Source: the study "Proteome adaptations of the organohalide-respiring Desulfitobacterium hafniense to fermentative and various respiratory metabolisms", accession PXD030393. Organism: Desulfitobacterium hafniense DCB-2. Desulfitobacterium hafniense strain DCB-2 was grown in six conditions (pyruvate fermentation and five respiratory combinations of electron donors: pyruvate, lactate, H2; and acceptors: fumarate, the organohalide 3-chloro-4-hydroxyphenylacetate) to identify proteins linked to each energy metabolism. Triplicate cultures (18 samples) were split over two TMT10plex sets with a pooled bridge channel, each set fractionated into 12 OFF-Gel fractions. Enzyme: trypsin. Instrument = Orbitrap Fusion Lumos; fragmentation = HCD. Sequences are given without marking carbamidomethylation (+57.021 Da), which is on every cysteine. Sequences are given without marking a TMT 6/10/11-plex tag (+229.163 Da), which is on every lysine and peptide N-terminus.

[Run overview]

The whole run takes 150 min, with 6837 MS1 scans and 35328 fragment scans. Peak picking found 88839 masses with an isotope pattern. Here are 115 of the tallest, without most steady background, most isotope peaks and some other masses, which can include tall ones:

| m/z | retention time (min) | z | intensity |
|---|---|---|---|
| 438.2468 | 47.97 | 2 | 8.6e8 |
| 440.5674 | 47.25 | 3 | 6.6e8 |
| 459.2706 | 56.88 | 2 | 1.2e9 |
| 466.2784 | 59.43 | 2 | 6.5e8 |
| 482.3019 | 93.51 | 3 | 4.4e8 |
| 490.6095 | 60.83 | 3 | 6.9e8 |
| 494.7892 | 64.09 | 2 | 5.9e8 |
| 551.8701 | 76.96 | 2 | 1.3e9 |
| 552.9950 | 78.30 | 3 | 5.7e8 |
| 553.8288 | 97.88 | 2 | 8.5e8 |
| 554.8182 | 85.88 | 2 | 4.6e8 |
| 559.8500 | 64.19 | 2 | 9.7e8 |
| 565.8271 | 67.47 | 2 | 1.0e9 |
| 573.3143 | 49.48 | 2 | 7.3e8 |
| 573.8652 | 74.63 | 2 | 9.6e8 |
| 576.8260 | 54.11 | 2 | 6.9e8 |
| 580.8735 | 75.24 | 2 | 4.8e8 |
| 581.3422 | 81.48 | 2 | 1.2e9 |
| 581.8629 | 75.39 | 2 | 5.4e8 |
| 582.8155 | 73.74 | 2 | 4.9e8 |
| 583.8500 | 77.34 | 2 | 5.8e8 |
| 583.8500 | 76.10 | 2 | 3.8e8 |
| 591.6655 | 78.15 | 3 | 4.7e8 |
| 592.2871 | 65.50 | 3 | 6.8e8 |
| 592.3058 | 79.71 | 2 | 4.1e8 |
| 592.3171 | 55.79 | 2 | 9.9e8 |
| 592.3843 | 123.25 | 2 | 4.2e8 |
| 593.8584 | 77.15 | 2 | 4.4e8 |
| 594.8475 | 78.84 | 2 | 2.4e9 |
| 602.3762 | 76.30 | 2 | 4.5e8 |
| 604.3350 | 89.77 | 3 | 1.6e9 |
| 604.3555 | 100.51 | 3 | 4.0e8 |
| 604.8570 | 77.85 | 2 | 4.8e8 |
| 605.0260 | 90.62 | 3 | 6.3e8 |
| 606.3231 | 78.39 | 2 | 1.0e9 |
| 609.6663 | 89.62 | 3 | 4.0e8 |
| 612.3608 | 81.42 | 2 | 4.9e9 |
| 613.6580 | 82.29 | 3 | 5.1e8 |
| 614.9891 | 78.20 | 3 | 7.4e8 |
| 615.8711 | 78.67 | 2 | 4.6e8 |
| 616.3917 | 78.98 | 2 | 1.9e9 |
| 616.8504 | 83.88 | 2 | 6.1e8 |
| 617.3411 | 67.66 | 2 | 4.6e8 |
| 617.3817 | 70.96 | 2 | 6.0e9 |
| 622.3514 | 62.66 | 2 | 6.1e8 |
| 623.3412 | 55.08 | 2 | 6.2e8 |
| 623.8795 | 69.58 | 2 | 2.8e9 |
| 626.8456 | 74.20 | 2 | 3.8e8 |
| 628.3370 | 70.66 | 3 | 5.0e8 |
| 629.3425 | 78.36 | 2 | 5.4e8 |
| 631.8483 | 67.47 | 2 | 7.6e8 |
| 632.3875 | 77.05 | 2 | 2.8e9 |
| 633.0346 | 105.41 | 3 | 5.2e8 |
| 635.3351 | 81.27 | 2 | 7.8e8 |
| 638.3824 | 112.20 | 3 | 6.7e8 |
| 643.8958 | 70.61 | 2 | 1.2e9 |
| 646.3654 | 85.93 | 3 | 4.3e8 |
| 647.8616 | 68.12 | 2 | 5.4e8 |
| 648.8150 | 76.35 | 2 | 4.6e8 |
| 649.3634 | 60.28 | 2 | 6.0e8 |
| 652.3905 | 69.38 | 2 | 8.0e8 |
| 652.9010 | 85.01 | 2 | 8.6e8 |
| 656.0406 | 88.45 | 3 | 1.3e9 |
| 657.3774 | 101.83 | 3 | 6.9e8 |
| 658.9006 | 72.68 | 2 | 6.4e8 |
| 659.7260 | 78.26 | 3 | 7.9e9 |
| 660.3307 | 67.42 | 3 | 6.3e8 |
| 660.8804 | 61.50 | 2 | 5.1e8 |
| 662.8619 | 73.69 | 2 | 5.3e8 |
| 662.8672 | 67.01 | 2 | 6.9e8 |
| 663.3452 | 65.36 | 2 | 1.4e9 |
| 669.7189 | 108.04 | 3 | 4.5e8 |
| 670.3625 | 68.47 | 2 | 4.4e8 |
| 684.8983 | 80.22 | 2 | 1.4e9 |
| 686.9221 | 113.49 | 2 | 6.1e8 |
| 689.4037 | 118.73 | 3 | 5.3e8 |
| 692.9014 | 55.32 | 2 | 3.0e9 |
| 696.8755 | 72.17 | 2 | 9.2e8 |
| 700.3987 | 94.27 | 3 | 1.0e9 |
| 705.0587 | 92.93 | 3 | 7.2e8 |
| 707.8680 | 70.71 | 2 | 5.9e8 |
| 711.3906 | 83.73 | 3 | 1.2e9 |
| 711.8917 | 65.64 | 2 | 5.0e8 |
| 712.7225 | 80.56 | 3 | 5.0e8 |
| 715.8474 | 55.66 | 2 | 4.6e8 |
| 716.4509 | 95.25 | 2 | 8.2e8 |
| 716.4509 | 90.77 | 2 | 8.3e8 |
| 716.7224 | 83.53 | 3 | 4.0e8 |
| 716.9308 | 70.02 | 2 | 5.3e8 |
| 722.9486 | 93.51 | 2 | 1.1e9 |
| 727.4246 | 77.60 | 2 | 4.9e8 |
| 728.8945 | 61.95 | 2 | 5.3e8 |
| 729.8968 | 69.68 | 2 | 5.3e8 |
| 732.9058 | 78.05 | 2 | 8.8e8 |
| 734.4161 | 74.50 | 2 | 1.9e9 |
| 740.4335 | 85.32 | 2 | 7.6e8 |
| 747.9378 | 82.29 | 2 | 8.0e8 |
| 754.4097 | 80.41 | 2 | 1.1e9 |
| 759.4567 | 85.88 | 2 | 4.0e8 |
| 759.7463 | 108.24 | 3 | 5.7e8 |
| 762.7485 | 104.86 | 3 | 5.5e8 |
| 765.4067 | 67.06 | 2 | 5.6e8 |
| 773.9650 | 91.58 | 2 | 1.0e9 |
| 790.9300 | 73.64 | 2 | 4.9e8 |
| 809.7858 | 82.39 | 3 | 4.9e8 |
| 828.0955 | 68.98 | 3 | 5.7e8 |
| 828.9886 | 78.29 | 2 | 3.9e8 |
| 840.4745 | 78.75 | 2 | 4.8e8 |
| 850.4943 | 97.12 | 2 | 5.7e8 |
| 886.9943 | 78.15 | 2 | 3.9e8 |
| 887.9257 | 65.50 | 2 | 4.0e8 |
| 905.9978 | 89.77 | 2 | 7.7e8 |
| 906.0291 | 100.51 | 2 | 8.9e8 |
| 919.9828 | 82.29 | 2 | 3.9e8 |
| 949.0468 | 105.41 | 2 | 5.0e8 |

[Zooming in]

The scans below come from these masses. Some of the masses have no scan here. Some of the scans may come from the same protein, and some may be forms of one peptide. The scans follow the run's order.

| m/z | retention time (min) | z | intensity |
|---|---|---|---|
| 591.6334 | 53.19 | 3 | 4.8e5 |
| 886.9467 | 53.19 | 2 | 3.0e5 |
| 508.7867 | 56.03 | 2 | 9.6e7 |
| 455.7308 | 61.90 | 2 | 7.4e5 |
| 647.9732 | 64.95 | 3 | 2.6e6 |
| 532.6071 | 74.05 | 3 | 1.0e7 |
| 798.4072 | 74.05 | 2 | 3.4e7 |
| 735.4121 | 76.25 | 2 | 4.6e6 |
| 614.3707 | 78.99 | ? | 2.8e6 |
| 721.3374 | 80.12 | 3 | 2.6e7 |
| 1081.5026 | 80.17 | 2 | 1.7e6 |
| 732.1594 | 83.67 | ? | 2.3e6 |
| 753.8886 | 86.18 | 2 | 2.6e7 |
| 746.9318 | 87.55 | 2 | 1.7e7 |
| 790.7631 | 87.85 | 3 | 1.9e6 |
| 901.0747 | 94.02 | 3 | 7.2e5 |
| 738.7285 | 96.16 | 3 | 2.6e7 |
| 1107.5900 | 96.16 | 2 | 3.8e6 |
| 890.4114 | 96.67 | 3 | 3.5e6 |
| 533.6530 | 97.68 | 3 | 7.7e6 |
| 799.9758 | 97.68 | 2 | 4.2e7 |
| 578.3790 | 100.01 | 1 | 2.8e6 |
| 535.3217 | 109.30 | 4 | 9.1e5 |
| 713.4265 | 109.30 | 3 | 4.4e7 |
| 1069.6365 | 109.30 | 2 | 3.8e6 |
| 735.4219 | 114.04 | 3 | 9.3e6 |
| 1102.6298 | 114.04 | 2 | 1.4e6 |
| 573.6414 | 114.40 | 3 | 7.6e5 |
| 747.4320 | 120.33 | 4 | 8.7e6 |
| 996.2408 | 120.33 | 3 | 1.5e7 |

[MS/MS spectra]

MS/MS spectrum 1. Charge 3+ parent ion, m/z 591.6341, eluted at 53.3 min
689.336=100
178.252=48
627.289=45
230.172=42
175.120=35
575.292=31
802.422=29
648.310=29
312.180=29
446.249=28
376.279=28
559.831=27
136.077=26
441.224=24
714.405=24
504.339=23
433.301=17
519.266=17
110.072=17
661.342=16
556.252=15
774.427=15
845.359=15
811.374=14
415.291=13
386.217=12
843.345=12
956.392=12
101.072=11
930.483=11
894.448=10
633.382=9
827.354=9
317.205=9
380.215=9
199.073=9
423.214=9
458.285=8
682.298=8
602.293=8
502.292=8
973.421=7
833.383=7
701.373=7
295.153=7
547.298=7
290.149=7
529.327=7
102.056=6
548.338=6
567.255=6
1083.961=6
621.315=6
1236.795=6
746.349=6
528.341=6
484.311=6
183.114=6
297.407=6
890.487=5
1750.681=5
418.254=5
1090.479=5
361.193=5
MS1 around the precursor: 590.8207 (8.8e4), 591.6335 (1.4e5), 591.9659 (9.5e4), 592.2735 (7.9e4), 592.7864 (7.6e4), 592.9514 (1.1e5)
Peptide matches:
1. SSDEYQNSEAGK [very strong, 98%]
Protein: Transcriptional regulator, MerR family (Dhaf_2524, B8FUD7)
Matched peaks: imm Q (101.072), imm E (102.056), imm Y (136.077), intact tag (230.172), b(1) (317.205), y(1) (376.279), y(2)-H2O (415.291), y(2) (433.301), y(3) (504.339), b(3) (519.266), y(4) (633.382), b(4) (648.310), b(5) (811.374)

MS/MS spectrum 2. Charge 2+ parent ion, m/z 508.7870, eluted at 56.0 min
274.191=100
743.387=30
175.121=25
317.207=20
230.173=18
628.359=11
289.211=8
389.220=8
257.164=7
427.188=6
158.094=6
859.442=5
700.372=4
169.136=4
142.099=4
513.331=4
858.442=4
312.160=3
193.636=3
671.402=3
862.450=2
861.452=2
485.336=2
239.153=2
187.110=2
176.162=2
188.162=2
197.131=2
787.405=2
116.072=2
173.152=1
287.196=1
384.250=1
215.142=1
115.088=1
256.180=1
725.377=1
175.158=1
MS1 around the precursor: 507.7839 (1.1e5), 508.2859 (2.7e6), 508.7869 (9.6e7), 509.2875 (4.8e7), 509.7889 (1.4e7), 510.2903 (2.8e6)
Peptide matches:
1. SPVDDVR [strong, 95%]
Protein: Carboxyl-terminal protease (Dhaf_4427, B8FVN0)
Matched peaks: y(1)-NH3 (158.094), int(PV-CO) (169.136), y(1) (175.121), int(PV) (197.131), intact tag (230.173), y(2)-H2O (256.180), y(2)-NH3 (257.164), y(2) (274.191), a(1) (289.211), int(PVD) (312.160), b(1) (317.207), y(3) (389.220), int(PVDD) (427.188), a(3) (485.336), b(3) (513.331), b(4) (628.359), y(6) (700.372), b(5)-H2O (725.377), b(5) (743.387)

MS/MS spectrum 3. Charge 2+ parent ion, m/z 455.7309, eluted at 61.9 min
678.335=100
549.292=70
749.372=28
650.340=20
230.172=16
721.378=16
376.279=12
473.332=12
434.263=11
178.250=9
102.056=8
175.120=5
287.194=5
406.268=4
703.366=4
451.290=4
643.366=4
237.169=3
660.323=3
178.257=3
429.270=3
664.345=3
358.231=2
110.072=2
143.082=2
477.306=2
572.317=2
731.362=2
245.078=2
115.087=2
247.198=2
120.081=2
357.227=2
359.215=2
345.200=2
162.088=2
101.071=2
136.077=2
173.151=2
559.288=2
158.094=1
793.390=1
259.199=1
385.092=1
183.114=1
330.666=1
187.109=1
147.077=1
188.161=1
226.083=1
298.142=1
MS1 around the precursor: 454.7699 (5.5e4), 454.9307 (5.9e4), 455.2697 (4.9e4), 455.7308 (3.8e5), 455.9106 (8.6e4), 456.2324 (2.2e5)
Peptide matches: not identified

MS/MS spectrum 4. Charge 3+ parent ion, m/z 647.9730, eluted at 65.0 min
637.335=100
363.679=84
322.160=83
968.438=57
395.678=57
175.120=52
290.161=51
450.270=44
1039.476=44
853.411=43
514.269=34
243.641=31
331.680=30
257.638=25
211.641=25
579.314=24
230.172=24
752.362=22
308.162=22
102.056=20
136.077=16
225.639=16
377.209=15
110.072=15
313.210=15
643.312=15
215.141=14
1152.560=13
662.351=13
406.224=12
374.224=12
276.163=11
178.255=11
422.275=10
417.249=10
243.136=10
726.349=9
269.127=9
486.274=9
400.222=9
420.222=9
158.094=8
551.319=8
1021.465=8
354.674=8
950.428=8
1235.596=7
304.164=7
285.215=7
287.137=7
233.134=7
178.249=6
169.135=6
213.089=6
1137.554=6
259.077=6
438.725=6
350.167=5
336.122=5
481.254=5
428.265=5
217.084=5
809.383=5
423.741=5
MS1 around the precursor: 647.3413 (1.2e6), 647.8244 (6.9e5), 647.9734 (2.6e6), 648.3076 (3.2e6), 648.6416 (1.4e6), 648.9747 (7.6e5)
Peptide matches:
1. M[Oxidation]HEM[Oxidation]LADTDGYLER [very strong, 99%]
Protein: Transcriptional regulator, MerR family (Dhaf_2524, B8FUD7)
Matched peaks: imm E (102.056), imm H (110.072), imm Y (136.077), y(1)-NH3 (158.094), y(1) (175.120), int(LE-CO) (215.141), int(DT) (217.084), intact tag (230.172), int(LE) (243.136), b(2)(2+) (257.638), y(2)-NH3 (287.137), y(2) (304.164), b(3)(2+) (322.160), int(DGY) (336.122), b(1) (377.209), b(4)(2+) (395.678), y(3)-NH3 (400.222), y(3) (417.249), b(2)-CH4SO (450.270), a(2) (486.274), b(2) (514.269), b(3)-CH4SO (579.314), y(5) (637.335), b(3) (643.312), b(4)-CH4SO (726.349), y(6) (752.362), y(7) (853.411), y(8)-H2O (950.428), y(8) (968.438), y(9)-H2O (1021.465), y(9) (1039.476), y(10) (1152.560), y(11)-CH4SO (1235.596)

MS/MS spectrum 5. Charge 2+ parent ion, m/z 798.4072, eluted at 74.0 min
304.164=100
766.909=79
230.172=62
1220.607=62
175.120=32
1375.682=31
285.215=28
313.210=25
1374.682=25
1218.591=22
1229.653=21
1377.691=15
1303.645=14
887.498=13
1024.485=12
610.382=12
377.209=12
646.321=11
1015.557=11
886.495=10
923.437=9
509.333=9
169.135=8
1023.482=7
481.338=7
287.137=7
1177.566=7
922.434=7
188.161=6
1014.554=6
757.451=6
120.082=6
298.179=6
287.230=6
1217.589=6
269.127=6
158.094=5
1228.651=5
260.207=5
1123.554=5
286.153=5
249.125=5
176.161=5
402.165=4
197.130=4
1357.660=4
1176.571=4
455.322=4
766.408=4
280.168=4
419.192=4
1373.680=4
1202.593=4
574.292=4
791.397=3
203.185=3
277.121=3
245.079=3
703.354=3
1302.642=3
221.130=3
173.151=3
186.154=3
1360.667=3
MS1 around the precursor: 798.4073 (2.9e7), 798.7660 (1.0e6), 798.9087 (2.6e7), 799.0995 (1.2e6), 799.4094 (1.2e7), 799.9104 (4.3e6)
Peptide matches:
1. M[Oxidation]PVTFEQVDER [very strong, 99%]
Protein: Carboxyl-terminal protease (Dhaf_4427, B8FVN0)
Matched peaks: imm F (120.082), y(1)-NH3 (158.094), y(1) (175.120), intact tag (230.172), int(PVT-H2O) (280.168), y(2)-H2O (286.153), y(2)-NH3 (287.137), int(PVT) (298.179), y(2) (304.164), b(1) (377.209), y(3)-NH3 (402.165), y(3) (419.192), b(3)-CH4SO (509.333), int(PVTFE) (574.292), b(4)-CH4SO (610.382), y(5) (646.321), b(5)-CH4SO (757.451), prec-CH4SO(2+) (766.408), b(6)-CH4SO (886.495), y(7) (922.434), b(7)-CH4SO (1014.554), y(8) (1023.482), b(9)-CH4SO (1228.651)

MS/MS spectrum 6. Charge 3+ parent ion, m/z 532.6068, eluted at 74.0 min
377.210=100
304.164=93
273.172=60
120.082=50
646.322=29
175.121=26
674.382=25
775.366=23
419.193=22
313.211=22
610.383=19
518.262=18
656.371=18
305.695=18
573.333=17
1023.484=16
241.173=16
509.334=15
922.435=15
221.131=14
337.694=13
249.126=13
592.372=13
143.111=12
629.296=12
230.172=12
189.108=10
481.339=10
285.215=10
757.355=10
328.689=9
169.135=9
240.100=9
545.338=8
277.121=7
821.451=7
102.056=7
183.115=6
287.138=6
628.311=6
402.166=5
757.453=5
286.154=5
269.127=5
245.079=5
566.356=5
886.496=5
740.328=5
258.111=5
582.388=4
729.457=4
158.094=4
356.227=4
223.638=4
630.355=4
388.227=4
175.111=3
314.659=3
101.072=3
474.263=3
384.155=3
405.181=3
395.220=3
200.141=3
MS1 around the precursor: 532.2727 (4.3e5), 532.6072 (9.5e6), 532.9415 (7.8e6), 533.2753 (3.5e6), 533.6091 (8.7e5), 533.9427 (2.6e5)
The same neutral mass as scan 5, in a different charge state and at about the same time. The peaks in common include scan 5's b(1), y(1), y(2), y(3), y(5), y(7) and y(8).
Peptide matches:
1. M[Oxidation]PVTFEQVDER [very strong, 99%]
Protein: Carboxyl-terminal protease (Dhaf_4427, B8FVN0)
Matched peaks: imm Q (101.072), imm E (102.056), imm F (120.082), y(1)-NH3 (158.094), y(1) (175.121), int(TF-CO) (221.131), intact tag (230.172), int(EQ-H2O) (240.100), int(DE) (245.079), int(TF) (249.126), int(EQ) (258.111), int(FE) (277.121), y(2)-H2O (286.154), y(2)-NH3 (287.138), y(2) (304.164), y(5)-H2O(2+) (314.659), b(1) (377.210), y(3)-NH3 (402.166), int(FEQ) (405.181), y(3) (419.193), b(2) (474.263), b(3)-CH4SO (509.334), y(4) (518.262), a(3) (545.338), b(3) (573.333), b(4)-CH4SO (610.383), y(5)-H2O (628.311), y(5)-NH3 (629.296), y(5) (646.322), b(4)-H2O (656.371), b(4) (674.382), y(6)-H2O (757.355), b(5)-CH4SO (757.453), y(6) (775.366), b(5) (821.451), b(6)-CH4SO (886.496), y(7) (922.435), y(8) (1023.484)

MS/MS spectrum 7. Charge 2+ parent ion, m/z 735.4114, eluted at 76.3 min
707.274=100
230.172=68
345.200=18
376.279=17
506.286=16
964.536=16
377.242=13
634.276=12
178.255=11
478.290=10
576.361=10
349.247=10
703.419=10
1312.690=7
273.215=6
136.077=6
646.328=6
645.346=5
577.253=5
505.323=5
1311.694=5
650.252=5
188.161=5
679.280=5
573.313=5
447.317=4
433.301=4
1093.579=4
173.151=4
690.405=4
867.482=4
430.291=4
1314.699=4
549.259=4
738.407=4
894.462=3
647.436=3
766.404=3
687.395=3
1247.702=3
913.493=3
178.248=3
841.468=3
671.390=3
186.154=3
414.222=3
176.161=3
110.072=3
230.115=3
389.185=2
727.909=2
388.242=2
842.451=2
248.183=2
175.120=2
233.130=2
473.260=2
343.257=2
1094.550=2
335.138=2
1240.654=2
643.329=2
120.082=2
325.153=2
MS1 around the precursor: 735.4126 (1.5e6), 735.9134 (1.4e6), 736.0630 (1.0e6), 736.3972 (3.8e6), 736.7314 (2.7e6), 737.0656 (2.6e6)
Peptide matches:
1. FEPYQAEK [very strong, 99%]
Protein: Carboxyl-terminal protease (Dhaf_4427, B8FVN0)
Matched peaks: imm F (120.082), imm Y (136.077), intact tag (230.172), a(1) (349.247), y(1) (376.279), b(1) (377.242), int(PYQ) (389.185), a(2) (478.290), y(2) (505.323), b(2) (506.286), y(3) (576.361), y(4)-NH3 (687.395), a(4) (738.407), b(4) (766.404), y(5) (867.482), b(5) (894.462), y(6) (964.536), y(7) (1093.579), b(7) (1094.550)

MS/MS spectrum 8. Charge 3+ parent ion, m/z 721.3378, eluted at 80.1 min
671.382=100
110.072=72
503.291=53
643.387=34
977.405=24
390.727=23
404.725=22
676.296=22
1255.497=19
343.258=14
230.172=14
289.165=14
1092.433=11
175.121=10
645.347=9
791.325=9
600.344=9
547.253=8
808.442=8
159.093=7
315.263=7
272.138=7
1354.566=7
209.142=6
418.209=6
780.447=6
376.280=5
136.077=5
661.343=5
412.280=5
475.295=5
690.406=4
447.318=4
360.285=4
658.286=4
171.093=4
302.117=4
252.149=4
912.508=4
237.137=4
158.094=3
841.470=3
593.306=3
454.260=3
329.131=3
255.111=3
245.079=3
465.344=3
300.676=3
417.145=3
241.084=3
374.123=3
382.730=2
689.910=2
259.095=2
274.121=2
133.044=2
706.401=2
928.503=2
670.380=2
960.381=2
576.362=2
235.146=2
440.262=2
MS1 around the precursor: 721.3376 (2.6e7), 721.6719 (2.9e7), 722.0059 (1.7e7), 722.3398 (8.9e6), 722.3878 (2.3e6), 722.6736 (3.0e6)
Peptide matches:
1. ICPAHVYDWDEEENR [very strong, 99%]
Protein: Ferredoxin-like protein (Dhaf_2773, B8FX78)
Matched peaks: imm H (110.072), imm C(cam) (133.044), imm Y (136.077), y(1)-NH3 (158.094), imm W (159.093), y(1) (175.121), int(HV-CO) (209.142), intact tag (230.172), int(HV) (237.137), int(EE-H2O) (241.084), int(DE) (245.079), int(EE) (259.095), y(2)-NH3 (272.138), int(DW-CO) (274.121), y(2) (289.165), int(DW) (302.117), a(1) (315.263), int(CPA) (329.131), b(1) (343.258), int(DEE) (374.123), b(5)(2+) (404.725), int(DWD) (417.145), y(3) (418.209), b(6)(2+) (454.260), a(2) (475.295), b(2) (503.291), y(4) (547.253), b(8)(2+) (593.306), b(3) (600.344), a(4) (643.387), y(5)-H2O (658.286), b(4) (671.382), y(5) (676.296), a(5) (780.447), y(6) (791.325), b(5) (808.442), y(7)-NH3 (960.381), y(7) (977.405), y(8) (1092.433), y(9) (1255.497), y(10) (1354.566)

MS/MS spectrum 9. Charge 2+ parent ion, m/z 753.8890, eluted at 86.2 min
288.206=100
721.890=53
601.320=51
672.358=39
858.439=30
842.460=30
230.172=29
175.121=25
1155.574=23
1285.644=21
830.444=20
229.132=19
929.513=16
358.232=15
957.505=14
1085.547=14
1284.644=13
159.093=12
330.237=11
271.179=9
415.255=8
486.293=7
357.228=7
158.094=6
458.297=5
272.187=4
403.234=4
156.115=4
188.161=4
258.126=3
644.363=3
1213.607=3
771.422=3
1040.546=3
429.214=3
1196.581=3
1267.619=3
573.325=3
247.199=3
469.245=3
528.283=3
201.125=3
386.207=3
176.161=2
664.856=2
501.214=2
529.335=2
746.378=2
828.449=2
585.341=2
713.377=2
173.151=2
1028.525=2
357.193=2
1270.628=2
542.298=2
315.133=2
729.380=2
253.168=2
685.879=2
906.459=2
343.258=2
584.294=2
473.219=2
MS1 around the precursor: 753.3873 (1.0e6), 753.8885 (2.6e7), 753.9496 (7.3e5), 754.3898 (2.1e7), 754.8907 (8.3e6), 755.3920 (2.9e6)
Peptide matches:
1. QGADAWVM[Oxidation]DLR [very strong, 99%]
Protein: Carboxyl-terminal protease (Dhaf_4427, B8FVN0)
Matched peaks: y(1)-NH3 (158.094), imm W (159.093), y(1) (175.121), intact tag (230.172), int(AW) (258.126), y(2)-NH3 (271.179), y(2) (288.206), int(GADA) (315.133), a(1) (330.237), int(AWV) (357.193), b(1) (358.232), y(3)-NH3 (386.207), y(3) (403.234), b(2) (415.255), a(3) (458.297), b(3) (486.293), a(4) (573.325), b(4)-NH3 (584.294), y(5)-CH4SO (585.341), b(4) (601.320), a(5) (644.363), b(5) (672.358), prec-CH4SO(2+) (721.890), y(6)-CH4SO (771.422), a(6) (830.444), y(7)-CH4SO (842.460), b(6) (858.439), y(7) (906.459), a(7) (929.513), b(7) (957.505), y(9)-CH4SO (1028.525), b(8)-CH4SO (1040.546), y(10)-CH4SO (1085.547), b(9)-CH4SO (1155.574)

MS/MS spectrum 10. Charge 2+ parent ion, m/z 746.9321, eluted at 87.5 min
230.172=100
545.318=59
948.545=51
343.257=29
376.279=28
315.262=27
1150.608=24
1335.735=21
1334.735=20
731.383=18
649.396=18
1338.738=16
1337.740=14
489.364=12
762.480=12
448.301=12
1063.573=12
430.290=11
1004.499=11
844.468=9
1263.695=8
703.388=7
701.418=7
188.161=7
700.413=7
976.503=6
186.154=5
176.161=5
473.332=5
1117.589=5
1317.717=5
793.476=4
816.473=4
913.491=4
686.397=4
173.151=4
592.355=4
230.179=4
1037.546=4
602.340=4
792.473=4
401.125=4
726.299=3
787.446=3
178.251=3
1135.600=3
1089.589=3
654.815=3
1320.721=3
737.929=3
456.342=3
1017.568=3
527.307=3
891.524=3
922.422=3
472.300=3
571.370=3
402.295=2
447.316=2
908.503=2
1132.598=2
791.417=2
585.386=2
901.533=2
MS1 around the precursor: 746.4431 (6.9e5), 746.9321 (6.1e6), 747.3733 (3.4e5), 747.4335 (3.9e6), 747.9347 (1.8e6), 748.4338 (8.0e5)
Peptide matches:
1. ISN[Deamidated]GELCLK [very strong, 99%]
Protein: Ferredoxin-like protein (Dhaf_2773, B8FX78)
Matched peaks: intact tag (230.172), a(1) (315.262), b(1) (343.257), y(1) (376.279), a(2) (402.295), b(2) (430.290), y(2) (489.364), b(3)-H2O (527.307), b(3) (545.318), b(4) (602.340), y(3) (649.396), a(5) (703.388), b(5) (731.383), prec-H2O(2+) (737.929), y(4) (762.480), a(6) (816.473), b(6) (844.468), y(5) (891.524), y(6) (948.545), a(7) (976.503), b(7) (1004.499), y(7) (1063.573), a(8) (1089.589), b(8) (1117.589), y(8)-H2O (1132.598), y(8) (1150.608)

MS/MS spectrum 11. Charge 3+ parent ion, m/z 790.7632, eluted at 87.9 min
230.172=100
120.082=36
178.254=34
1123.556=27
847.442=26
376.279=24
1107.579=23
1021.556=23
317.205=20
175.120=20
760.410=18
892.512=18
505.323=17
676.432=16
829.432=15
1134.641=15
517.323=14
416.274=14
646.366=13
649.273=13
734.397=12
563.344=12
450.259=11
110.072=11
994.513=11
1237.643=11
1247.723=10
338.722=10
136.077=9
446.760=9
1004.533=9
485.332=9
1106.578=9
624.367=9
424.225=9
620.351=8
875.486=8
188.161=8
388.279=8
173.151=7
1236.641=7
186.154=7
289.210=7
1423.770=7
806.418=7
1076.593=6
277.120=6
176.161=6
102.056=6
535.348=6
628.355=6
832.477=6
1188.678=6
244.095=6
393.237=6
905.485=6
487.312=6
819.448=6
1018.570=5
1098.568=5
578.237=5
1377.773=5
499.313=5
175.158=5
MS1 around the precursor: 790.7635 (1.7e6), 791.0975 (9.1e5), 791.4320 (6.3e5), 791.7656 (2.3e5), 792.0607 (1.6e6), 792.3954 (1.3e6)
Peptide matches:
1. SVTENSFELIESESGKR [very strong, 99%]
Protein: Carboxyl-terminal protease (Dhaf_4427, B8FVN0)
Matched peaks: imm E (102.056), imm F (120.082), y(1) (175.120), intact tag (230.172), int(EN) (244.095), int(FE) (277.120), a(1) (289.210), b(1) (317.205), y(4)(2+) (338.722), a(2) (388.279), b(2) (416.274), y(6)(2+) (446.760), b(3)-H2O (499.313), b(3) (517.323), y(9)(2+) (624.367), b(4)-H2O (628.355), b(4) (646.366), y(4) (676.432), b(5) (760.410), a(6) (819.448), b(6)-H2O (829.432), b(6) (847.442), y(6)-NH3 (875.486), y(6) (892.512), b(7) (994.513), y(7)-NH3 (1004.533), y(7) (1021.556), b(8) (1123.556), y(8) (1134.641), b(9) (1236.641), b(9)+i (1237.643), y(9) (1247.723)

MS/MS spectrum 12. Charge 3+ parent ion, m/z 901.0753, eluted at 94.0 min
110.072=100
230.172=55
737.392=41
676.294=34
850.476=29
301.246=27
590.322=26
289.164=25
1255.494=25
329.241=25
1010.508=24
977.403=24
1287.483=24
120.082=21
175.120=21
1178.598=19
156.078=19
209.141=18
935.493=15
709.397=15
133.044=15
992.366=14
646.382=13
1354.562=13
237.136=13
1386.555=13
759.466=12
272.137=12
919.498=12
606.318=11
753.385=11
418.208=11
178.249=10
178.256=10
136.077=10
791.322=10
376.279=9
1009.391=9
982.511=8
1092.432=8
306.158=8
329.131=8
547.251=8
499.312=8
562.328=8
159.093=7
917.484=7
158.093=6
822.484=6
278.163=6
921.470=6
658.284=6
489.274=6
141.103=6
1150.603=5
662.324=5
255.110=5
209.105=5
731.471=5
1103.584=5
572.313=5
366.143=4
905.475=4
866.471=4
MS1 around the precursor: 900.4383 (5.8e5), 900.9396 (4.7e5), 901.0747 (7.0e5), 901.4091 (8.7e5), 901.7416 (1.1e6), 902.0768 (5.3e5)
Peptide matches:
1. VCTFICPAHVYDW[Dioxidation]DEEENR [weak, 45%]
2. another sequence or form [weak, 55%]
Protein: Ferredoxin-like protein (Dhaf_2773, B8FX78), if the peptide is right
Matched peaks: imm H (110.072), imm F (120.082), imm C(cam) (133.044), imm Y (136.077), y(1)-NH3 (158.093), imm W (159.093), y(1) (175.120), int(AH) (209.105), int(HV-CO) (209.141), intact tag (230.172), int(HV) (237.136), y(2)-NH3 (272.137), y(2) (289.164), a(1) (301.246), int(PAH) (306.158), int(CPA) (329.131), b(1) (329.241), y(3) (418.208), b(2) (489.274), y(4) (547.251), a(3) (562.328), b(3)-H2O (572.313), b(3) (590.322), y(5)-H2O (658.284), y(5) (676.294), a(4) (709.397), b(4) (737.392), y(6) (791.322), a(5) (822.484), b(5) (850.476), a(6) (982.511), y(7)-NH3 (992.366), y(7) (1009.391), b(6) (1010.508), a(8) (1150.603), b(8) (1178.598), y(9) (1287.483), y(10) (1386.555)

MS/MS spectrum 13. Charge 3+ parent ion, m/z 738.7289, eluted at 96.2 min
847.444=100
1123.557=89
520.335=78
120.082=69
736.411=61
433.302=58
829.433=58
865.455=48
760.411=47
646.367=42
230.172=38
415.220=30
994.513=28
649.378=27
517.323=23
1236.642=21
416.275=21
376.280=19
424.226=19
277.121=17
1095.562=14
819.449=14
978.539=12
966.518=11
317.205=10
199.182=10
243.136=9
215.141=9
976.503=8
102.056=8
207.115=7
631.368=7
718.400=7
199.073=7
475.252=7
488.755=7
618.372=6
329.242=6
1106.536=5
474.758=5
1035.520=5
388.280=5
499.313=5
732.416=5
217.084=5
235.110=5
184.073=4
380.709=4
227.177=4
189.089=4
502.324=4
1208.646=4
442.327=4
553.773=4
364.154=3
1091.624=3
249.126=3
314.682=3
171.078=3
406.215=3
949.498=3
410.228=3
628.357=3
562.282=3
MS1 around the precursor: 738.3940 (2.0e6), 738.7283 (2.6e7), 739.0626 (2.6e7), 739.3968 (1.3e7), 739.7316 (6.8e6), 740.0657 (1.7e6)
Compared with scan 11, the neutral mass is about 156.10 Da lighter. The peaks in common include scan 11's b(2), b(3), b(4), b(5), b(6), b(7), b(8) and b(9). Shifted by that mass: that scan's y(4) to 520.335 (y(3) here), y(6) to 736.411 (y(5) here), y(7) to 865.455 (y(6) here), y(8) to 978.539 (y(7) here), y(9) to 1091.624 (y(8) here).
Peptide matches:
1. SVTENSFELIESESGK [very strong, 99%]
Protein: Carboxyl-terminal protease (Dhaf_4427, B8FVN0)
Matched peaks: imm E (102.056), imm F (120.082), int(ES-CO) (189.089), int(ES-H2O) (199.073), int(LI-CO) (199.182), int(SF-CO) (207.115), int(EL-CO) (215.141), int(ES) (217.084), int(LI) (227.177), intact tag (230.172), int(SF) (235.110), int(EL) (243.136), int(FE-CO) (249.126), int(FE) (277.121), b(1) (317.205), int(SFE) (364.154), y(1) (376.280), a(2) (388.280), b(2) (416.275), y(6)-H2O(2+) (424.226), y(2) (433.302), b(3)-H2O (499.313), y(3)-H2O (502.324), b(3) (517.323), y(3) (520.335), a(4) (618.372), b(4)-H2O (628.357), y(4)-H2O (631.368), b(4) (646.367), y(4) (649.378), y(5)-H2O (718.400), a(5) (732.416), y(5) (736.411), b(5) (760.411), a(6) (819.449), b(6)-H2O (829.433), b(6) (847.444), y(6) (865.455), y(15)(2+) (949.498), a(7) (966.518), b(7)-H2O (976.503), y(7) (978.539), b(7) (994.513), y(8) (1091.624), a(8) (1095.562), b(8)-NH3 (1106.536), b(8) (1123.557), a(9) (1208.646), b(9) (1236.642)

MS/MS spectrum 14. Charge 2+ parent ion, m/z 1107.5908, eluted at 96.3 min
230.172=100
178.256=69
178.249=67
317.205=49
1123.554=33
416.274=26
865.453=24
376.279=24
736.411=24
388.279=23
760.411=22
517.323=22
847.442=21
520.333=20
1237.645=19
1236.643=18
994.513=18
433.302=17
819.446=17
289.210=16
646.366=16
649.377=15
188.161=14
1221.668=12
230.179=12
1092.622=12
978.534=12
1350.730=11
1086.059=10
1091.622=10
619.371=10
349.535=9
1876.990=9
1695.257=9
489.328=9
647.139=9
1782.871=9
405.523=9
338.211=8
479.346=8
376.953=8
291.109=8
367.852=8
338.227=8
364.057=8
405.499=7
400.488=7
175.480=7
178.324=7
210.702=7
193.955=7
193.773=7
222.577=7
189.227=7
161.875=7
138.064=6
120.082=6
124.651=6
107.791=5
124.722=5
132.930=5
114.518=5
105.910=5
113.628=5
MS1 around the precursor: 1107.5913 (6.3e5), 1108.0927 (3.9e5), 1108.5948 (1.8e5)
The same neutral mass as scan 13, at another charge and at about the same time. Shared peaks include scan 13's y(1), y(2), y(3), y(4), y(5), y(6), y(7) and y(8).
Peptide matches:
1. SVTENSFELIESESGK [very strong, 99%]
Protein: Carboxyl-terminal protease (Dhaf_4427, B8FVN0)
Matched peaks: imm F (120.082), intact tag (230.172), a(1) (289.210), b(1) (317.205), y(1) (376.279), a(2) (388.279), b(2) (416.274), y(2) (433.302), a(3) (489.328), b(3) (517.323), y(3) (520.333), b(4) (646.366), y(4) (649.377), y(5) (736.411), b(5) (760.411), a(6) (819.446), b(6) (847.442), y(6) (865.453), y(7) (978.534), b(7) (994.513), y(8) (1091.622), y(8)+i (1092.622), b(8) (1123.554), b(9) (1236.643), b(9)+i (1237.645)

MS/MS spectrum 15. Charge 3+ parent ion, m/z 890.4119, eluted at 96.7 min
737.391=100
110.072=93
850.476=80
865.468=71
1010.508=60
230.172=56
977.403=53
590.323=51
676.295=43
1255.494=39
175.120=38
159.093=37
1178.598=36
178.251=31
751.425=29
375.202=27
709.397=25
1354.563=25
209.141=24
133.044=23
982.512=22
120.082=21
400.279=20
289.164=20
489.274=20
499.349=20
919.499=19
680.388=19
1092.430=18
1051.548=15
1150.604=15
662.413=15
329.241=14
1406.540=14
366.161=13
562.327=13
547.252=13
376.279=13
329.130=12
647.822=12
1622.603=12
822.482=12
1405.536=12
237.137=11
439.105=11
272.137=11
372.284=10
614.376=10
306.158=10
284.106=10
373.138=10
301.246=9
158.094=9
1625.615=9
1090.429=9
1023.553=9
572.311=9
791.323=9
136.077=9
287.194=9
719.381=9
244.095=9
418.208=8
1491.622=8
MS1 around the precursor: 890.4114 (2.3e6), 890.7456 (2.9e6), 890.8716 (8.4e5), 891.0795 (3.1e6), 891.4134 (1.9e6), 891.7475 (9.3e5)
Compared with scan 8, the neutral mass is about 507.22 Da heavier. The peaks in common include scan 8's y(3), y(4), y(5), y(6), y(7), y(8), y(9) and y(10). Shifted by that mass: scan 8's b(1) to 850.476 (b(5) here), b(2) to 1010.508 (b(6) here), b(4) to 1178.598 (b(8) here).
Peptide matches:
1. VCTFICPAHVYDWDEEENR [very strong, 99%]
Protein: Ferredoxin-like protein (Dhaf_2773, B8FX78)
Matched peaks: imm H (110.072), imm F (120.082), imm C(cam) (133.044), imm Y (136.077), y(1)-NH3 (158.094), imm W (159.093), y(1) (175.120), int(HV-CO) (209.141), intact tag (230.172), int(HV) (237.137), int(EN) (244.095), y(2)-NH3 (272.137), y(2) (289.164), a(1) (301.246), int(PAH) (306.158), int(CPA) (329.130), b(1) (329.241), int(EEN) (373.138), y(3) (418.208), b(2) (489.274), y(4) (547.252), a(3) (562.327), b(3)-H2O (572.311), b(3) (590.323), y(5) (676.295), a(4) (709.397), b(4)-H2O (719.381), b(4) (737.391), y(6) (791.323), a(5) (822.482), b(5) (850.476), y(7) (977.403), a(6) (982.512), b(6) (1010.508), y(8) (1092.430), a(8) (1150.604), b(8) (1178.598), y(9) (1255.494), y(10) (1354.563), y(11) (1491.622)

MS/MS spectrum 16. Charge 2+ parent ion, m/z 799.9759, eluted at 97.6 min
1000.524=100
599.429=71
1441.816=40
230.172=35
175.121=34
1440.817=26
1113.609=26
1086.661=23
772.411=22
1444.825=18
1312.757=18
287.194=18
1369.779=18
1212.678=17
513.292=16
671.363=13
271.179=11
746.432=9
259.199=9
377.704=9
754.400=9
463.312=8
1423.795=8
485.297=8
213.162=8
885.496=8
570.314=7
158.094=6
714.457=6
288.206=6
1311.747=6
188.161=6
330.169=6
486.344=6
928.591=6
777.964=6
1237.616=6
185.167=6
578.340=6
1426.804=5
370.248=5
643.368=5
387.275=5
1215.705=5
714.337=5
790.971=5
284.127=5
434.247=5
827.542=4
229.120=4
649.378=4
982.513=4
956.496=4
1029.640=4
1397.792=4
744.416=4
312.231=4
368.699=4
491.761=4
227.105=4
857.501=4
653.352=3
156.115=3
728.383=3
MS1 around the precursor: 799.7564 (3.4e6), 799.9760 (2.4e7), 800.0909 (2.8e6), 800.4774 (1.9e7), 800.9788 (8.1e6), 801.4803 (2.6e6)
Peptide matches:
1. GPEGTTIDIVVLR [very strong, 99%]
Protein: Carboxyl-terminal protease (Dhaf_4427, B8FVN0)
Matched peaks: y(1)-NH3 (158.094), y(1) (175.121), int(IV-CO) (185.167), int(IV) (213.162), int(PE) (227.105), int(ID) (229.120), intact tag (230.172), a(1) (259.199), y(2)-NH3 (271.179), int(PEG) (284.127), b(1) (287.194), y(2) (288.206), int(IVV) (312.231), int(TID) (330.169), y(3)-NH3 (370.248), y(3) (387.275), a(3) (485.297), y(4) (486.344), b(3) (513.292), b(4) (570.314), y(5) (599.429), a(5) (643.368), b(5)-H2O (653.352), b(5) (671.363), y(6) (714.457), a(6) (744.416), b(6)-H2O (754.400), b(6) (772.411), prec-H2O(2+) (790.971), y(7) (827.542), a(7) (857.501), b(7) (885.496), y(8) (928.591), b(8)-H2O (982.513), b(8) (1000.524), y(9) (1029.640), y(10) (1086.661), b(9) (1113.609), b(10) (1212.678), y(11) (1215.705), b(11) (1311.747), y(12) (1312.757)

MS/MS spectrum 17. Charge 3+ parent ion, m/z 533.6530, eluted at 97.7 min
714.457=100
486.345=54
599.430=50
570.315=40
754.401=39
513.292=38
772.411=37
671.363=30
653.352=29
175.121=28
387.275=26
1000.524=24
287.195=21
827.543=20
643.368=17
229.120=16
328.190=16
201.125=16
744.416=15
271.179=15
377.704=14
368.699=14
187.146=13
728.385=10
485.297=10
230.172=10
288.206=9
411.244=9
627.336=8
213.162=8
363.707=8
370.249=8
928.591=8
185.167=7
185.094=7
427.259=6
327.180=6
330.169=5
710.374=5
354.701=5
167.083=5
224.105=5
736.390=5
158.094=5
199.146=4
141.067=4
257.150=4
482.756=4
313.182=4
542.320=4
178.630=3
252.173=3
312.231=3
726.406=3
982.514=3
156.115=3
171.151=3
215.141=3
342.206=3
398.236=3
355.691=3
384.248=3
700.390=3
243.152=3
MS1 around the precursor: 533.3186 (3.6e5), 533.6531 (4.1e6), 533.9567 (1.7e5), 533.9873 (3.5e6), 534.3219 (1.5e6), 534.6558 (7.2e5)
The same neutral mass as scan 16, in a different charge state and at about the same time. Recurring here: scan 16's y(1), y(2), y(3), y(4), y(5), y(6), y(7) and y(8).
Peptide matches:
1. GPEGTTIDIVVLR [very strong, 99%]
Protein: Carboxyl-terminal protease (Dhaf_4427, B8FVN0)
Matched peaks: y(1)-NH3 (158.094), int(VV-CO) (171.151), y(1) (175.121), int(IV-CO) (185.167), int(TI-CO) (187.146), int(VV) (199.146), int(ID-CO) (201.125), int(IV) (213.162), int(TI) (215.141), int(ID) (229.120), intact tag (230.172), y(2)-NH3 (271.179), b(1) (287.195), y(2) (288.206), int(IVV) (312.231), int(DIV) (328.190), int(TID) (330.169), int(IDI) (342.206), y(3)-NH3 (370.249), b(2) (384.248), y(3) (387.275), int(DIVV) (427.259), a(3) (485.297), y(4) (486.345), b(3) (513.292), a(4) (542.320), b(4) (570.315), y(5) (599.430), a(5) (643.368), b(5)-H2O (653.352), b(5) (671.363), y(6) (714.457), a(6) (744.416), b(6)-H2O (754.401), b(6) (772.411), y(7) (827.543), y(8) (928.591), b(8)-H2O (982.514), b(8) (1000.524)

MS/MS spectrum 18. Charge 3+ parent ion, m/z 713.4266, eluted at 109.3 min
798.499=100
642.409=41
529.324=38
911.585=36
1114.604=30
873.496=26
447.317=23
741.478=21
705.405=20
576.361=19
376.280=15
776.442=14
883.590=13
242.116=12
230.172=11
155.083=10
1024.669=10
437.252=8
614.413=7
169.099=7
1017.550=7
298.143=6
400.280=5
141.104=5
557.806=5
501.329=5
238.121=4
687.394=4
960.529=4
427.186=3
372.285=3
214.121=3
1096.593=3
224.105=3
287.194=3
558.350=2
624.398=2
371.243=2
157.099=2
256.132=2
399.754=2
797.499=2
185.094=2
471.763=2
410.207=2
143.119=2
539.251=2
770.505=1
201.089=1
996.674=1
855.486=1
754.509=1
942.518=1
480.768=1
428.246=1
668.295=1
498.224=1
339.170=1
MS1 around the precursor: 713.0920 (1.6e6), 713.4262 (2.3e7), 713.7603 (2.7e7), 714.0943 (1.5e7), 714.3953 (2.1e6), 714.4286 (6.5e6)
Peptide matches:
1. GLEIVGIIPGSPAEEAK [very strong, 99%]
Protein: Carboxyl-terminal protease (Dhaf_4427, B8FVN0)
Matched peaks: int(PA-CO) (141.104), int(PG) (155.083), int(VG) (157.099), int(PA) (169.099), int(SP) (185.094), int(AE) (201.089), int(PGS-H2O) (224.105), intact tag (230.172), int(SPA-H2O) (238.121), int(PGS) (242.116), int(SPA) (256.132), b(1) (287.194), int(PAE) (298.143), int(PGSP) (339.170), a(2) (372.285), y(1) (376.280), b(2) (400.280), int(PGSPA) (410.207), int(PAEE) (427.186), y(6)-H2O(2+) (428.246), y(6)(2+) (437.252), y(2) (447.317), y(7)-H2O(2+) (471.763), y(7)(2+) (480.768), int(PAEEA) (498.224), a(3) (501.329), b(3) (529.324), int(PGSPAE) (539.251), y(9)(2+) (557.806), y(3)-H2O (558.350), y(3) (576.361), a(4) (614.413), b(4)-H2O (624.398), b(4) (642.409), y(4)-H2O (687.394), y(4) (705.405), b(5) (741.478), a(6) (770.505), y(5) (776.442), b(6) (798.499), y(6)-H2O (855.486), y(6) (873.496), a(7) (883.590), b(7) (911.585), y(7)-H2O (942.518), y(7) (960.529), a(8) (996.674), y(8) (1017.550), b(8) (1024.669), y(9)-H2O (1096.593), y(9) (1114.604)

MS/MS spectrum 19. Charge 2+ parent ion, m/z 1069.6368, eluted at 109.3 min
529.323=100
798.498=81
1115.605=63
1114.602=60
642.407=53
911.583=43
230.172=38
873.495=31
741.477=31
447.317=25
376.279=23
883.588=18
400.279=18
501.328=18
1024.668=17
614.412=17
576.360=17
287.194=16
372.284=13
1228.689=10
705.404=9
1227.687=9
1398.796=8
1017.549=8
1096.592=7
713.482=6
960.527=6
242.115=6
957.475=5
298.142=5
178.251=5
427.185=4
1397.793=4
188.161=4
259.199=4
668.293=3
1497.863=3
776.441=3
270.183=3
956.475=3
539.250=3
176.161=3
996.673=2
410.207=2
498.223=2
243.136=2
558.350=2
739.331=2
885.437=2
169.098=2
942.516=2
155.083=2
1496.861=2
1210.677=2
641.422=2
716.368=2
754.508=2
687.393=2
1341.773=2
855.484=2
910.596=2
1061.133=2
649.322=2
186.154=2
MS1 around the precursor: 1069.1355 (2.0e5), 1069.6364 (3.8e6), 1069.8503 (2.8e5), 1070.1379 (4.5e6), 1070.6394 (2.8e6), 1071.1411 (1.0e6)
The same neutral mass as scan 18, in a different charge state and at about the same time. The peaks in common include that scan's y(2), y(3), y(4), y(5), y(6), y(7), y(8) and y(9).
Peptide matches:
1. GLEIVGIIPGSPAEEAK [very strong, 99%]
Protein: Carboxyl-terminal protease (Dhaf_4427, B8FVN0)
Matched peaks: int(PG) (155.083), int(PA) (169.098), intact tag (230.172), int(PGS) (242.115), int(LE) (243.136), a(1) (259.199), int(IVG) (270.183), b(1) (287.194), int(PAE) (298.142), a(2) (372.284), y(1) (376.279), b(2) (400.279), int(PGSPA) (410.207), int(PAEE) (427.185), y(2) (447.317), int(PAEEA) (498.223), a(3) (501.328), b(3) (529.323), int(PGSPAE) (539.250), y(3)-H2O (558.350), y(3) (576.360), a(4) (614.412), b(4) (642.407), y(4)-H2O (687.393), y(4) (705.404), a(5) (713.482), b(5) (741.477), y(5) (776.441), b(6) (798.498), y(6)-H2O (855.484), y(6) (873.495), a(7) (883.588), b(7) (911.583), y(7)-H2O (942.516), y(7) (960.527), a(8) (996.673), y(8) (1017.549), b(8) (1024.668), y(9)-H2O (1096.592), y(9) (1114.602), y(9)+i (1115.605), y(10) (1227.687), y(10)+i (1228.689), y(12) (1397.793), y(13) (1496.861)

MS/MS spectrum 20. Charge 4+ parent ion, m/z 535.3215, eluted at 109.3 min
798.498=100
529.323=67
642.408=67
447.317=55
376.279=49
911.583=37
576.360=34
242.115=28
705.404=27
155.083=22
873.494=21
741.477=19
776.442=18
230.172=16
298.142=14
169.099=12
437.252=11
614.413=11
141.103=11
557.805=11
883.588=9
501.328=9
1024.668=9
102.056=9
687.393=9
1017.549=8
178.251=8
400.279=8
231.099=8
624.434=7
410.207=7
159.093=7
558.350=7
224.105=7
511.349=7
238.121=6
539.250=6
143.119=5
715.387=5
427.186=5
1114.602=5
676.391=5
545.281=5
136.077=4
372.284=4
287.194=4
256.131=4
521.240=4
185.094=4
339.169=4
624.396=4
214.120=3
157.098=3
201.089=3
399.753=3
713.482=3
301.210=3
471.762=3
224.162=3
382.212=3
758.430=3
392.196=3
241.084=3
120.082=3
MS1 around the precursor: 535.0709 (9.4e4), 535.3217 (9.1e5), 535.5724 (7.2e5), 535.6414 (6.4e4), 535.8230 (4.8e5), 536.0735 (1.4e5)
The same neutral mass as scan 18, in a different charge state and at about the same time. Shared peaks include that scan's y(3), y(4), y(5), y(6), y(6)(2+), y(8), y(9) and y(9)(2+).
Peptide matches:
1. GLEIVGIIPGSPAEEAK [very strong, 99%]
Protein: Carboxyl-terminal protease (Dhaf_4427, B8FVN0)
Matched peaks: imm E (102.056), int(PA-CO) (141.103), int(PG) (155.083), int(VG) (157.098), int(PA) (169.099), int(SP) (185.094), int(AE) (201.089), int(PGS-H2O) (224.105), y(2)(2+) (224.162), intact tag (230.172), int(SPA-H2O) (238.121), int(PGS) (242.115), int(SPA) (256.131), b(1) (287.194), int(PAE) (298.142), int(PGSP) (339.169), a(2) (372.284), y(1) (376.279), b(2) (400.279), int(PGSPA) (410.207), int(PAEE) (427.186), y(6)(2+) (437.252), y(2) (447.317), y(7)-H2O(2+) (471.762), a(3) (501.328), b(3) (529.323), int(PGSPAE) (539.250), y(9)(2+) (557.805), y(3)-H2O (558.350), y(3) (576.360), a(4) (614.413), b(4)-H2O (624.396), b(4) (642.408), y(4)-H2O (687.393), y(4) (705.404), a(5) (713.482), b(5) (741.477), y(5)-H2O (758.430), y(5) (776.442), b(6) (798.498), y(6) (873.494), a(7) (883.588), b(7) (911.583), y(8) (1017.549), b(8) (1024.668), y(9) (1114.602)

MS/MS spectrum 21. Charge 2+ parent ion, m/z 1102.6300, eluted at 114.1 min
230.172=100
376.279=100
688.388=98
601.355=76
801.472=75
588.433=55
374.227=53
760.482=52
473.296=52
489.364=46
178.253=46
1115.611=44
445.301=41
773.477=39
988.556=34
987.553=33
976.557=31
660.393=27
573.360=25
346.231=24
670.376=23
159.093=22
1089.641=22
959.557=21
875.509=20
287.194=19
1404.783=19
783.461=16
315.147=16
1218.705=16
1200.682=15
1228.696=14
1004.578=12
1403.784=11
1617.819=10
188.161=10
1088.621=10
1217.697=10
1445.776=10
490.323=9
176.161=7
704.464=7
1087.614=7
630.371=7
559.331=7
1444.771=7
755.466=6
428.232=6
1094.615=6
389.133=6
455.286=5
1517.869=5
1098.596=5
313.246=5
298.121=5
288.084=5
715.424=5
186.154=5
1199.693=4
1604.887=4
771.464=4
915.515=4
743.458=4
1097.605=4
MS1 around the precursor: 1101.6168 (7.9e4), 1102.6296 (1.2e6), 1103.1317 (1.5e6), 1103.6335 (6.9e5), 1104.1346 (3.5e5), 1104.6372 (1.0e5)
Peptide matches:
1. GSVQSLWQLTDGDVLK [very strong, 99%]
Protein: Carboxyl-terminal protease (Dhaf_4427, B8FVN0)
Matched peaks: imm W (159.093), intact tag (230.172), b(1) (287.194), int(DGD) (288.084), int(WQ) (315.147), a(2) (346.231), b(2) (374.227), y(1) (376.279), int(TDGD) (389.133), int(LWQ) (428.232), a(3) (445.301), b(3)-H2O (455.286), b(3) (473.296), y(2) (489.364), a(4) (573.360), y(3) (588.433), b(4) (601.355), a(5) (660.393), b(5)-H2O (670.376), b(5) (688.388), y(5)-NH3 (743.458), y(5) (760.482), a(6) (773.477), b(6)-H2O (783.461), b(6) (801.472), y(6) (875.509), a(7) (959.557), y(7) (976.557), b(7) (987.553), b(7)+i (988.556), a(8) (1087.614), y(8) (1089.641), b(8)-H2O (1097.605), b(8)-NH3 (1098.596), b(8) (1115.611), y(9)-H2O (1199.693), y(9)-NH3 (1200.682), y(9) (1217.697), b(9) (1228.696), y(10) (1403.784), b(11) (1444.771), b(11)+i (1445.776)

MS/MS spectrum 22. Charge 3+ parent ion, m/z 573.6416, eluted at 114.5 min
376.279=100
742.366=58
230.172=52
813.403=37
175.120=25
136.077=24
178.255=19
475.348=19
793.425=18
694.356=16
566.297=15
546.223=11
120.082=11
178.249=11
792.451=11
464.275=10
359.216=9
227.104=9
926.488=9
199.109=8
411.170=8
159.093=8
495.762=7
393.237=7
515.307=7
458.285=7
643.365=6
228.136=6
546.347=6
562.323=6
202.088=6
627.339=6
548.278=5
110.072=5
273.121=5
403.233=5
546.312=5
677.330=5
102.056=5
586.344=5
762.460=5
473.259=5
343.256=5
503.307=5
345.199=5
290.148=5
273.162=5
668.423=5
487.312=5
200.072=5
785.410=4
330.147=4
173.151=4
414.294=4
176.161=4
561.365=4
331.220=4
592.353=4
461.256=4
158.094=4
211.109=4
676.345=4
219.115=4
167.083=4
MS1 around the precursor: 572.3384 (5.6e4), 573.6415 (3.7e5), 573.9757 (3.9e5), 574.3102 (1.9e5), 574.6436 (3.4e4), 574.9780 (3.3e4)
Peptide matches:
1. YAYDAIVQYLDR [very strong, 99%]
Protein: Transcriptional regulator, MerR family (Dhaf_2524, B8FUD7)
Matched peaks: imm Y (136.077), y(1)-NH3 (158.094), y(1) (175.120), intact tag (230.172), y(2)-NH3 (273.121), y(2) (290.148), b(1) (393.237), y(3) (403.233), b(2) (464.275), y(4) (566.297), b(3) (627.339), y(5)-H2O (676.345), y(5)-NH3 (677.330), y(5) (694.356), b(4) (742.366), a(5) (785.410), y(6) (793.425), b(5) (813.403), b(6) (926.488)

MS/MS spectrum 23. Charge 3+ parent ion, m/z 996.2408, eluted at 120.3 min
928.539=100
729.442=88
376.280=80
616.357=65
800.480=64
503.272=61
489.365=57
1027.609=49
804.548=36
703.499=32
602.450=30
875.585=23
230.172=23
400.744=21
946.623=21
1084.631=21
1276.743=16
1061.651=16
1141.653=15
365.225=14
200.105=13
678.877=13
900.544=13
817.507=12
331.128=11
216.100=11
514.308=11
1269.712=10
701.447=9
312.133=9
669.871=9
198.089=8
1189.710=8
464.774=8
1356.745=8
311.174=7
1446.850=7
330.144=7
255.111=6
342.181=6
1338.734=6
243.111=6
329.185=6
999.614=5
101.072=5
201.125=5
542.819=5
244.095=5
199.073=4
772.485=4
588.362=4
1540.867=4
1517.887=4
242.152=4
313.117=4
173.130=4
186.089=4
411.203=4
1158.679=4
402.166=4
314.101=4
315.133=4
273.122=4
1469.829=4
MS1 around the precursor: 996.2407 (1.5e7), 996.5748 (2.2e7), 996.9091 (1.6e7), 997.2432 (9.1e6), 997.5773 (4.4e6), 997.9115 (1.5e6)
Peptide matches:
1. TGDIIAQVGGQSLAGLSQDAATTLIK [very strong, 99%]
Protein: Carboxyl-terminal protease (Dhaf_4427, B8FVN0)
Matched peaks: imm Q (101.072), int(SL-CO) (173.130), int(GQ) (186.089), int(QS-H2O) (198.089), int(AQ) (200.105), int(SL) (201.125), int(QS) (216.100), intact tag (230.172), int(LAG) (242.152), int(GGQ) (243.111), int(QD) (244.095), int(GQS-H2O) (255.111), int(GQS) (273.122), int(QSL-H2O) (311.174), int(SQD-H2O) (313.117), int(QDA) (315.133), int(QSL) (329.185), int(GGQS) (330.144), int(SQD) (331.128), int(QVGG) (342.181), y(1) (376.280), int(SQDA) (402.166), y(2) (489.365), b(3) (503.272), a(4) (588.362), y(3) (602.450), b(4) (616.357), a(5) (701.447), y(4) (703.499), b(5) (729.442), a(6) (772.485), b(6) (800.480), y(5) (804.548), y(6) (875.585), a(7) (900.544), b(7) (928.539), y(7) (946.623), a(8) (999.614), b(8) (1027.609), y(8) (1061.651), b(9) (1084.631), b(10) (1141.653), y(9) (1189.710), b(11) (1269.712), y(10) (1276.743), b(12)-H2O (1338.734), b(12) (1356.745), y(12) (1446.850), b(13) (1469.829), y(13) (1517.887), b(14) (1540.867)

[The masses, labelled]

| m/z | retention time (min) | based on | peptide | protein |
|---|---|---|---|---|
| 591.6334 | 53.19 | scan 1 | SSDEYQNSEAGK | Transcriptional regulator, MerR family (B8FUD7) |
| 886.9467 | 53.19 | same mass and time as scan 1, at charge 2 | SSDEYQNSEAGK | Transcriptional regulator, MerR family (B8FUD7) |
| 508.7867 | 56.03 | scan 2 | SPVDDVR | Carboxyl-terminal protease (B8FVN0) |
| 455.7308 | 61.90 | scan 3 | no label | - |
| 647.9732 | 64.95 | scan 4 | M[Oxidation]HEM[Oxidation]LADTDGYLER | Transcriptional regulator, MerR family (B8FUD7) |
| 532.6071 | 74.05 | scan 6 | M[Oxidation]PVTFEQVDER | Carboxyl-terminal protease (B8FVN0) |
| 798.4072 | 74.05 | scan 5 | M[Oxidation]PVTFEQVDER | Carboxyl-terminal protease (B8FVN0) |
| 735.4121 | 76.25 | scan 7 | FEPYQAEK | Carboxyl-terminal protease (B8FVN0) |
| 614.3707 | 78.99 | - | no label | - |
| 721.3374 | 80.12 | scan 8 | ICPAHVYDWDEEENR | Ferredoxin-like protein (B8FX78) |
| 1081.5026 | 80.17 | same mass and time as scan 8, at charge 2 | ICPAHVYDWDEEENR | Ferredoxin-like protein (B8FX78) |
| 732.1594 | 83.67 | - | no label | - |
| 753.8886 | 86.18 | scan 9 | QGADAWVM[Oxidation]DLR | Carboxyl-terminal protease (B8FVN0) |
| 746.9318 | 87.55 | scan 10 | ISN[Deamidated]GELCLK | Ferredoxin-like protein (B8FX78) |
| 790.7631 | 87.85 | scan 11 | SVTENSFELIESESGKR | Carboxyl-terminal protease (B8FVN0) |
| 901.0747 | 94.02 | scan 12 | VCTFICPAHVYDW[Dioxidation]DEEENR (only a guess) | Ferredoxin-like protein (B8FX78), if the peptide is right |
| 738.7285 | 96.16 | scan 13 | SVTENSFELIESESGK | Carboxyl-terminal protease (B8FVN0) |
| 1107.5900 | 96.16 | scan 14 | SVTENSFELIESESGK | Carboxyl-terminal protease (B8FVN0) |
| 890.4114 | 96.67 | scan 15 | VCTFICPAHVYDWDEEENR | Ferredoxin-like protein (B8FX78) |
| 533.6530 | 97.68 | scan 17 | GPEGTTIDIVVLR | Carboxyl-terminal protease (B8FVN0) |
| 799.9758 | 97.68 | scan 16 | GPEGTTIDIVVLR | Carboxyl-terminal protease (B8FVN0) |
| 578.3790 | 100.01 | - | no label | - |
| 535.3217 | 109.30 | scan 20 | GLEIVGIIPGSPAEEAK | Carboxyl-terminal protease (B8FVN0) |
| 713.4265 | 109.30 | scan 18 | GLEIVGIIPGSPAEEAK | Carboxyl-terminal protease (B8FVN0) |
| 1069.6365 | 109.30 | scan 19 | GLEIVGIIPGSPAEEAK | Carboxyl-terminal protease (B8FVN0) |
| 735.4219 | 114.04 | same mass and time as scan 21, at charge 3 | GSVQSLWQLTDGDVLK | Carboxyl-terminal protease (B8FVN0) |
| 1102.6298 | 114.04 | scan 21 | GSVQSLWQLTDGDVLK | Carboxyl-terminal protease (B8FVN0) |
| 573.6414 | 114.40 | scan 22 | YAYDAIVQYLDR | Transcriptional regulator, MerR family (B8FUD7) |
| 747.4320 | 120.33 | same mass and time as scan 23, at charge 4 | TGDIIAQVGGQSLAGLSQDAATTLIK | Carboxyl-terminal protease (B8FVN0) |
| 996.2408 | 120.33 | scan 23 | TGDIIAQVGGQSLAGLSQDAATTLIK | Carboxyl-terminal protease (B8FVN0) |

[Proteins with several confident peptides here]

- Scans 1, 4 and 22: 3 peptides of Transcriptional regulator, MerR family (Dhaf_2524, B8FUD7). These scans cover residues 157-168, 204-217 and 230-241 of its 298 residues.
- Scans 2, 5, 6, 7, 9, 11, 13, 14, 16, 17, 18, 19, 20, 21 and 23: 10 peptides of Carboxyl-terminal protease (Dhaf_4427, B8FVN0). These scans cover residues 42-48, 113-129, 132-170, 224-234, 267-274, 319-334 and 481-508 of its 554 residues.
- Scans 8, 10 and 15: 3 peptides of Ferredoxin-like protein (Dhaf_2773, B8FX78). These scans cover residues 22-30 and 35-53 of its 92 residues. Scan 12 may belong here too.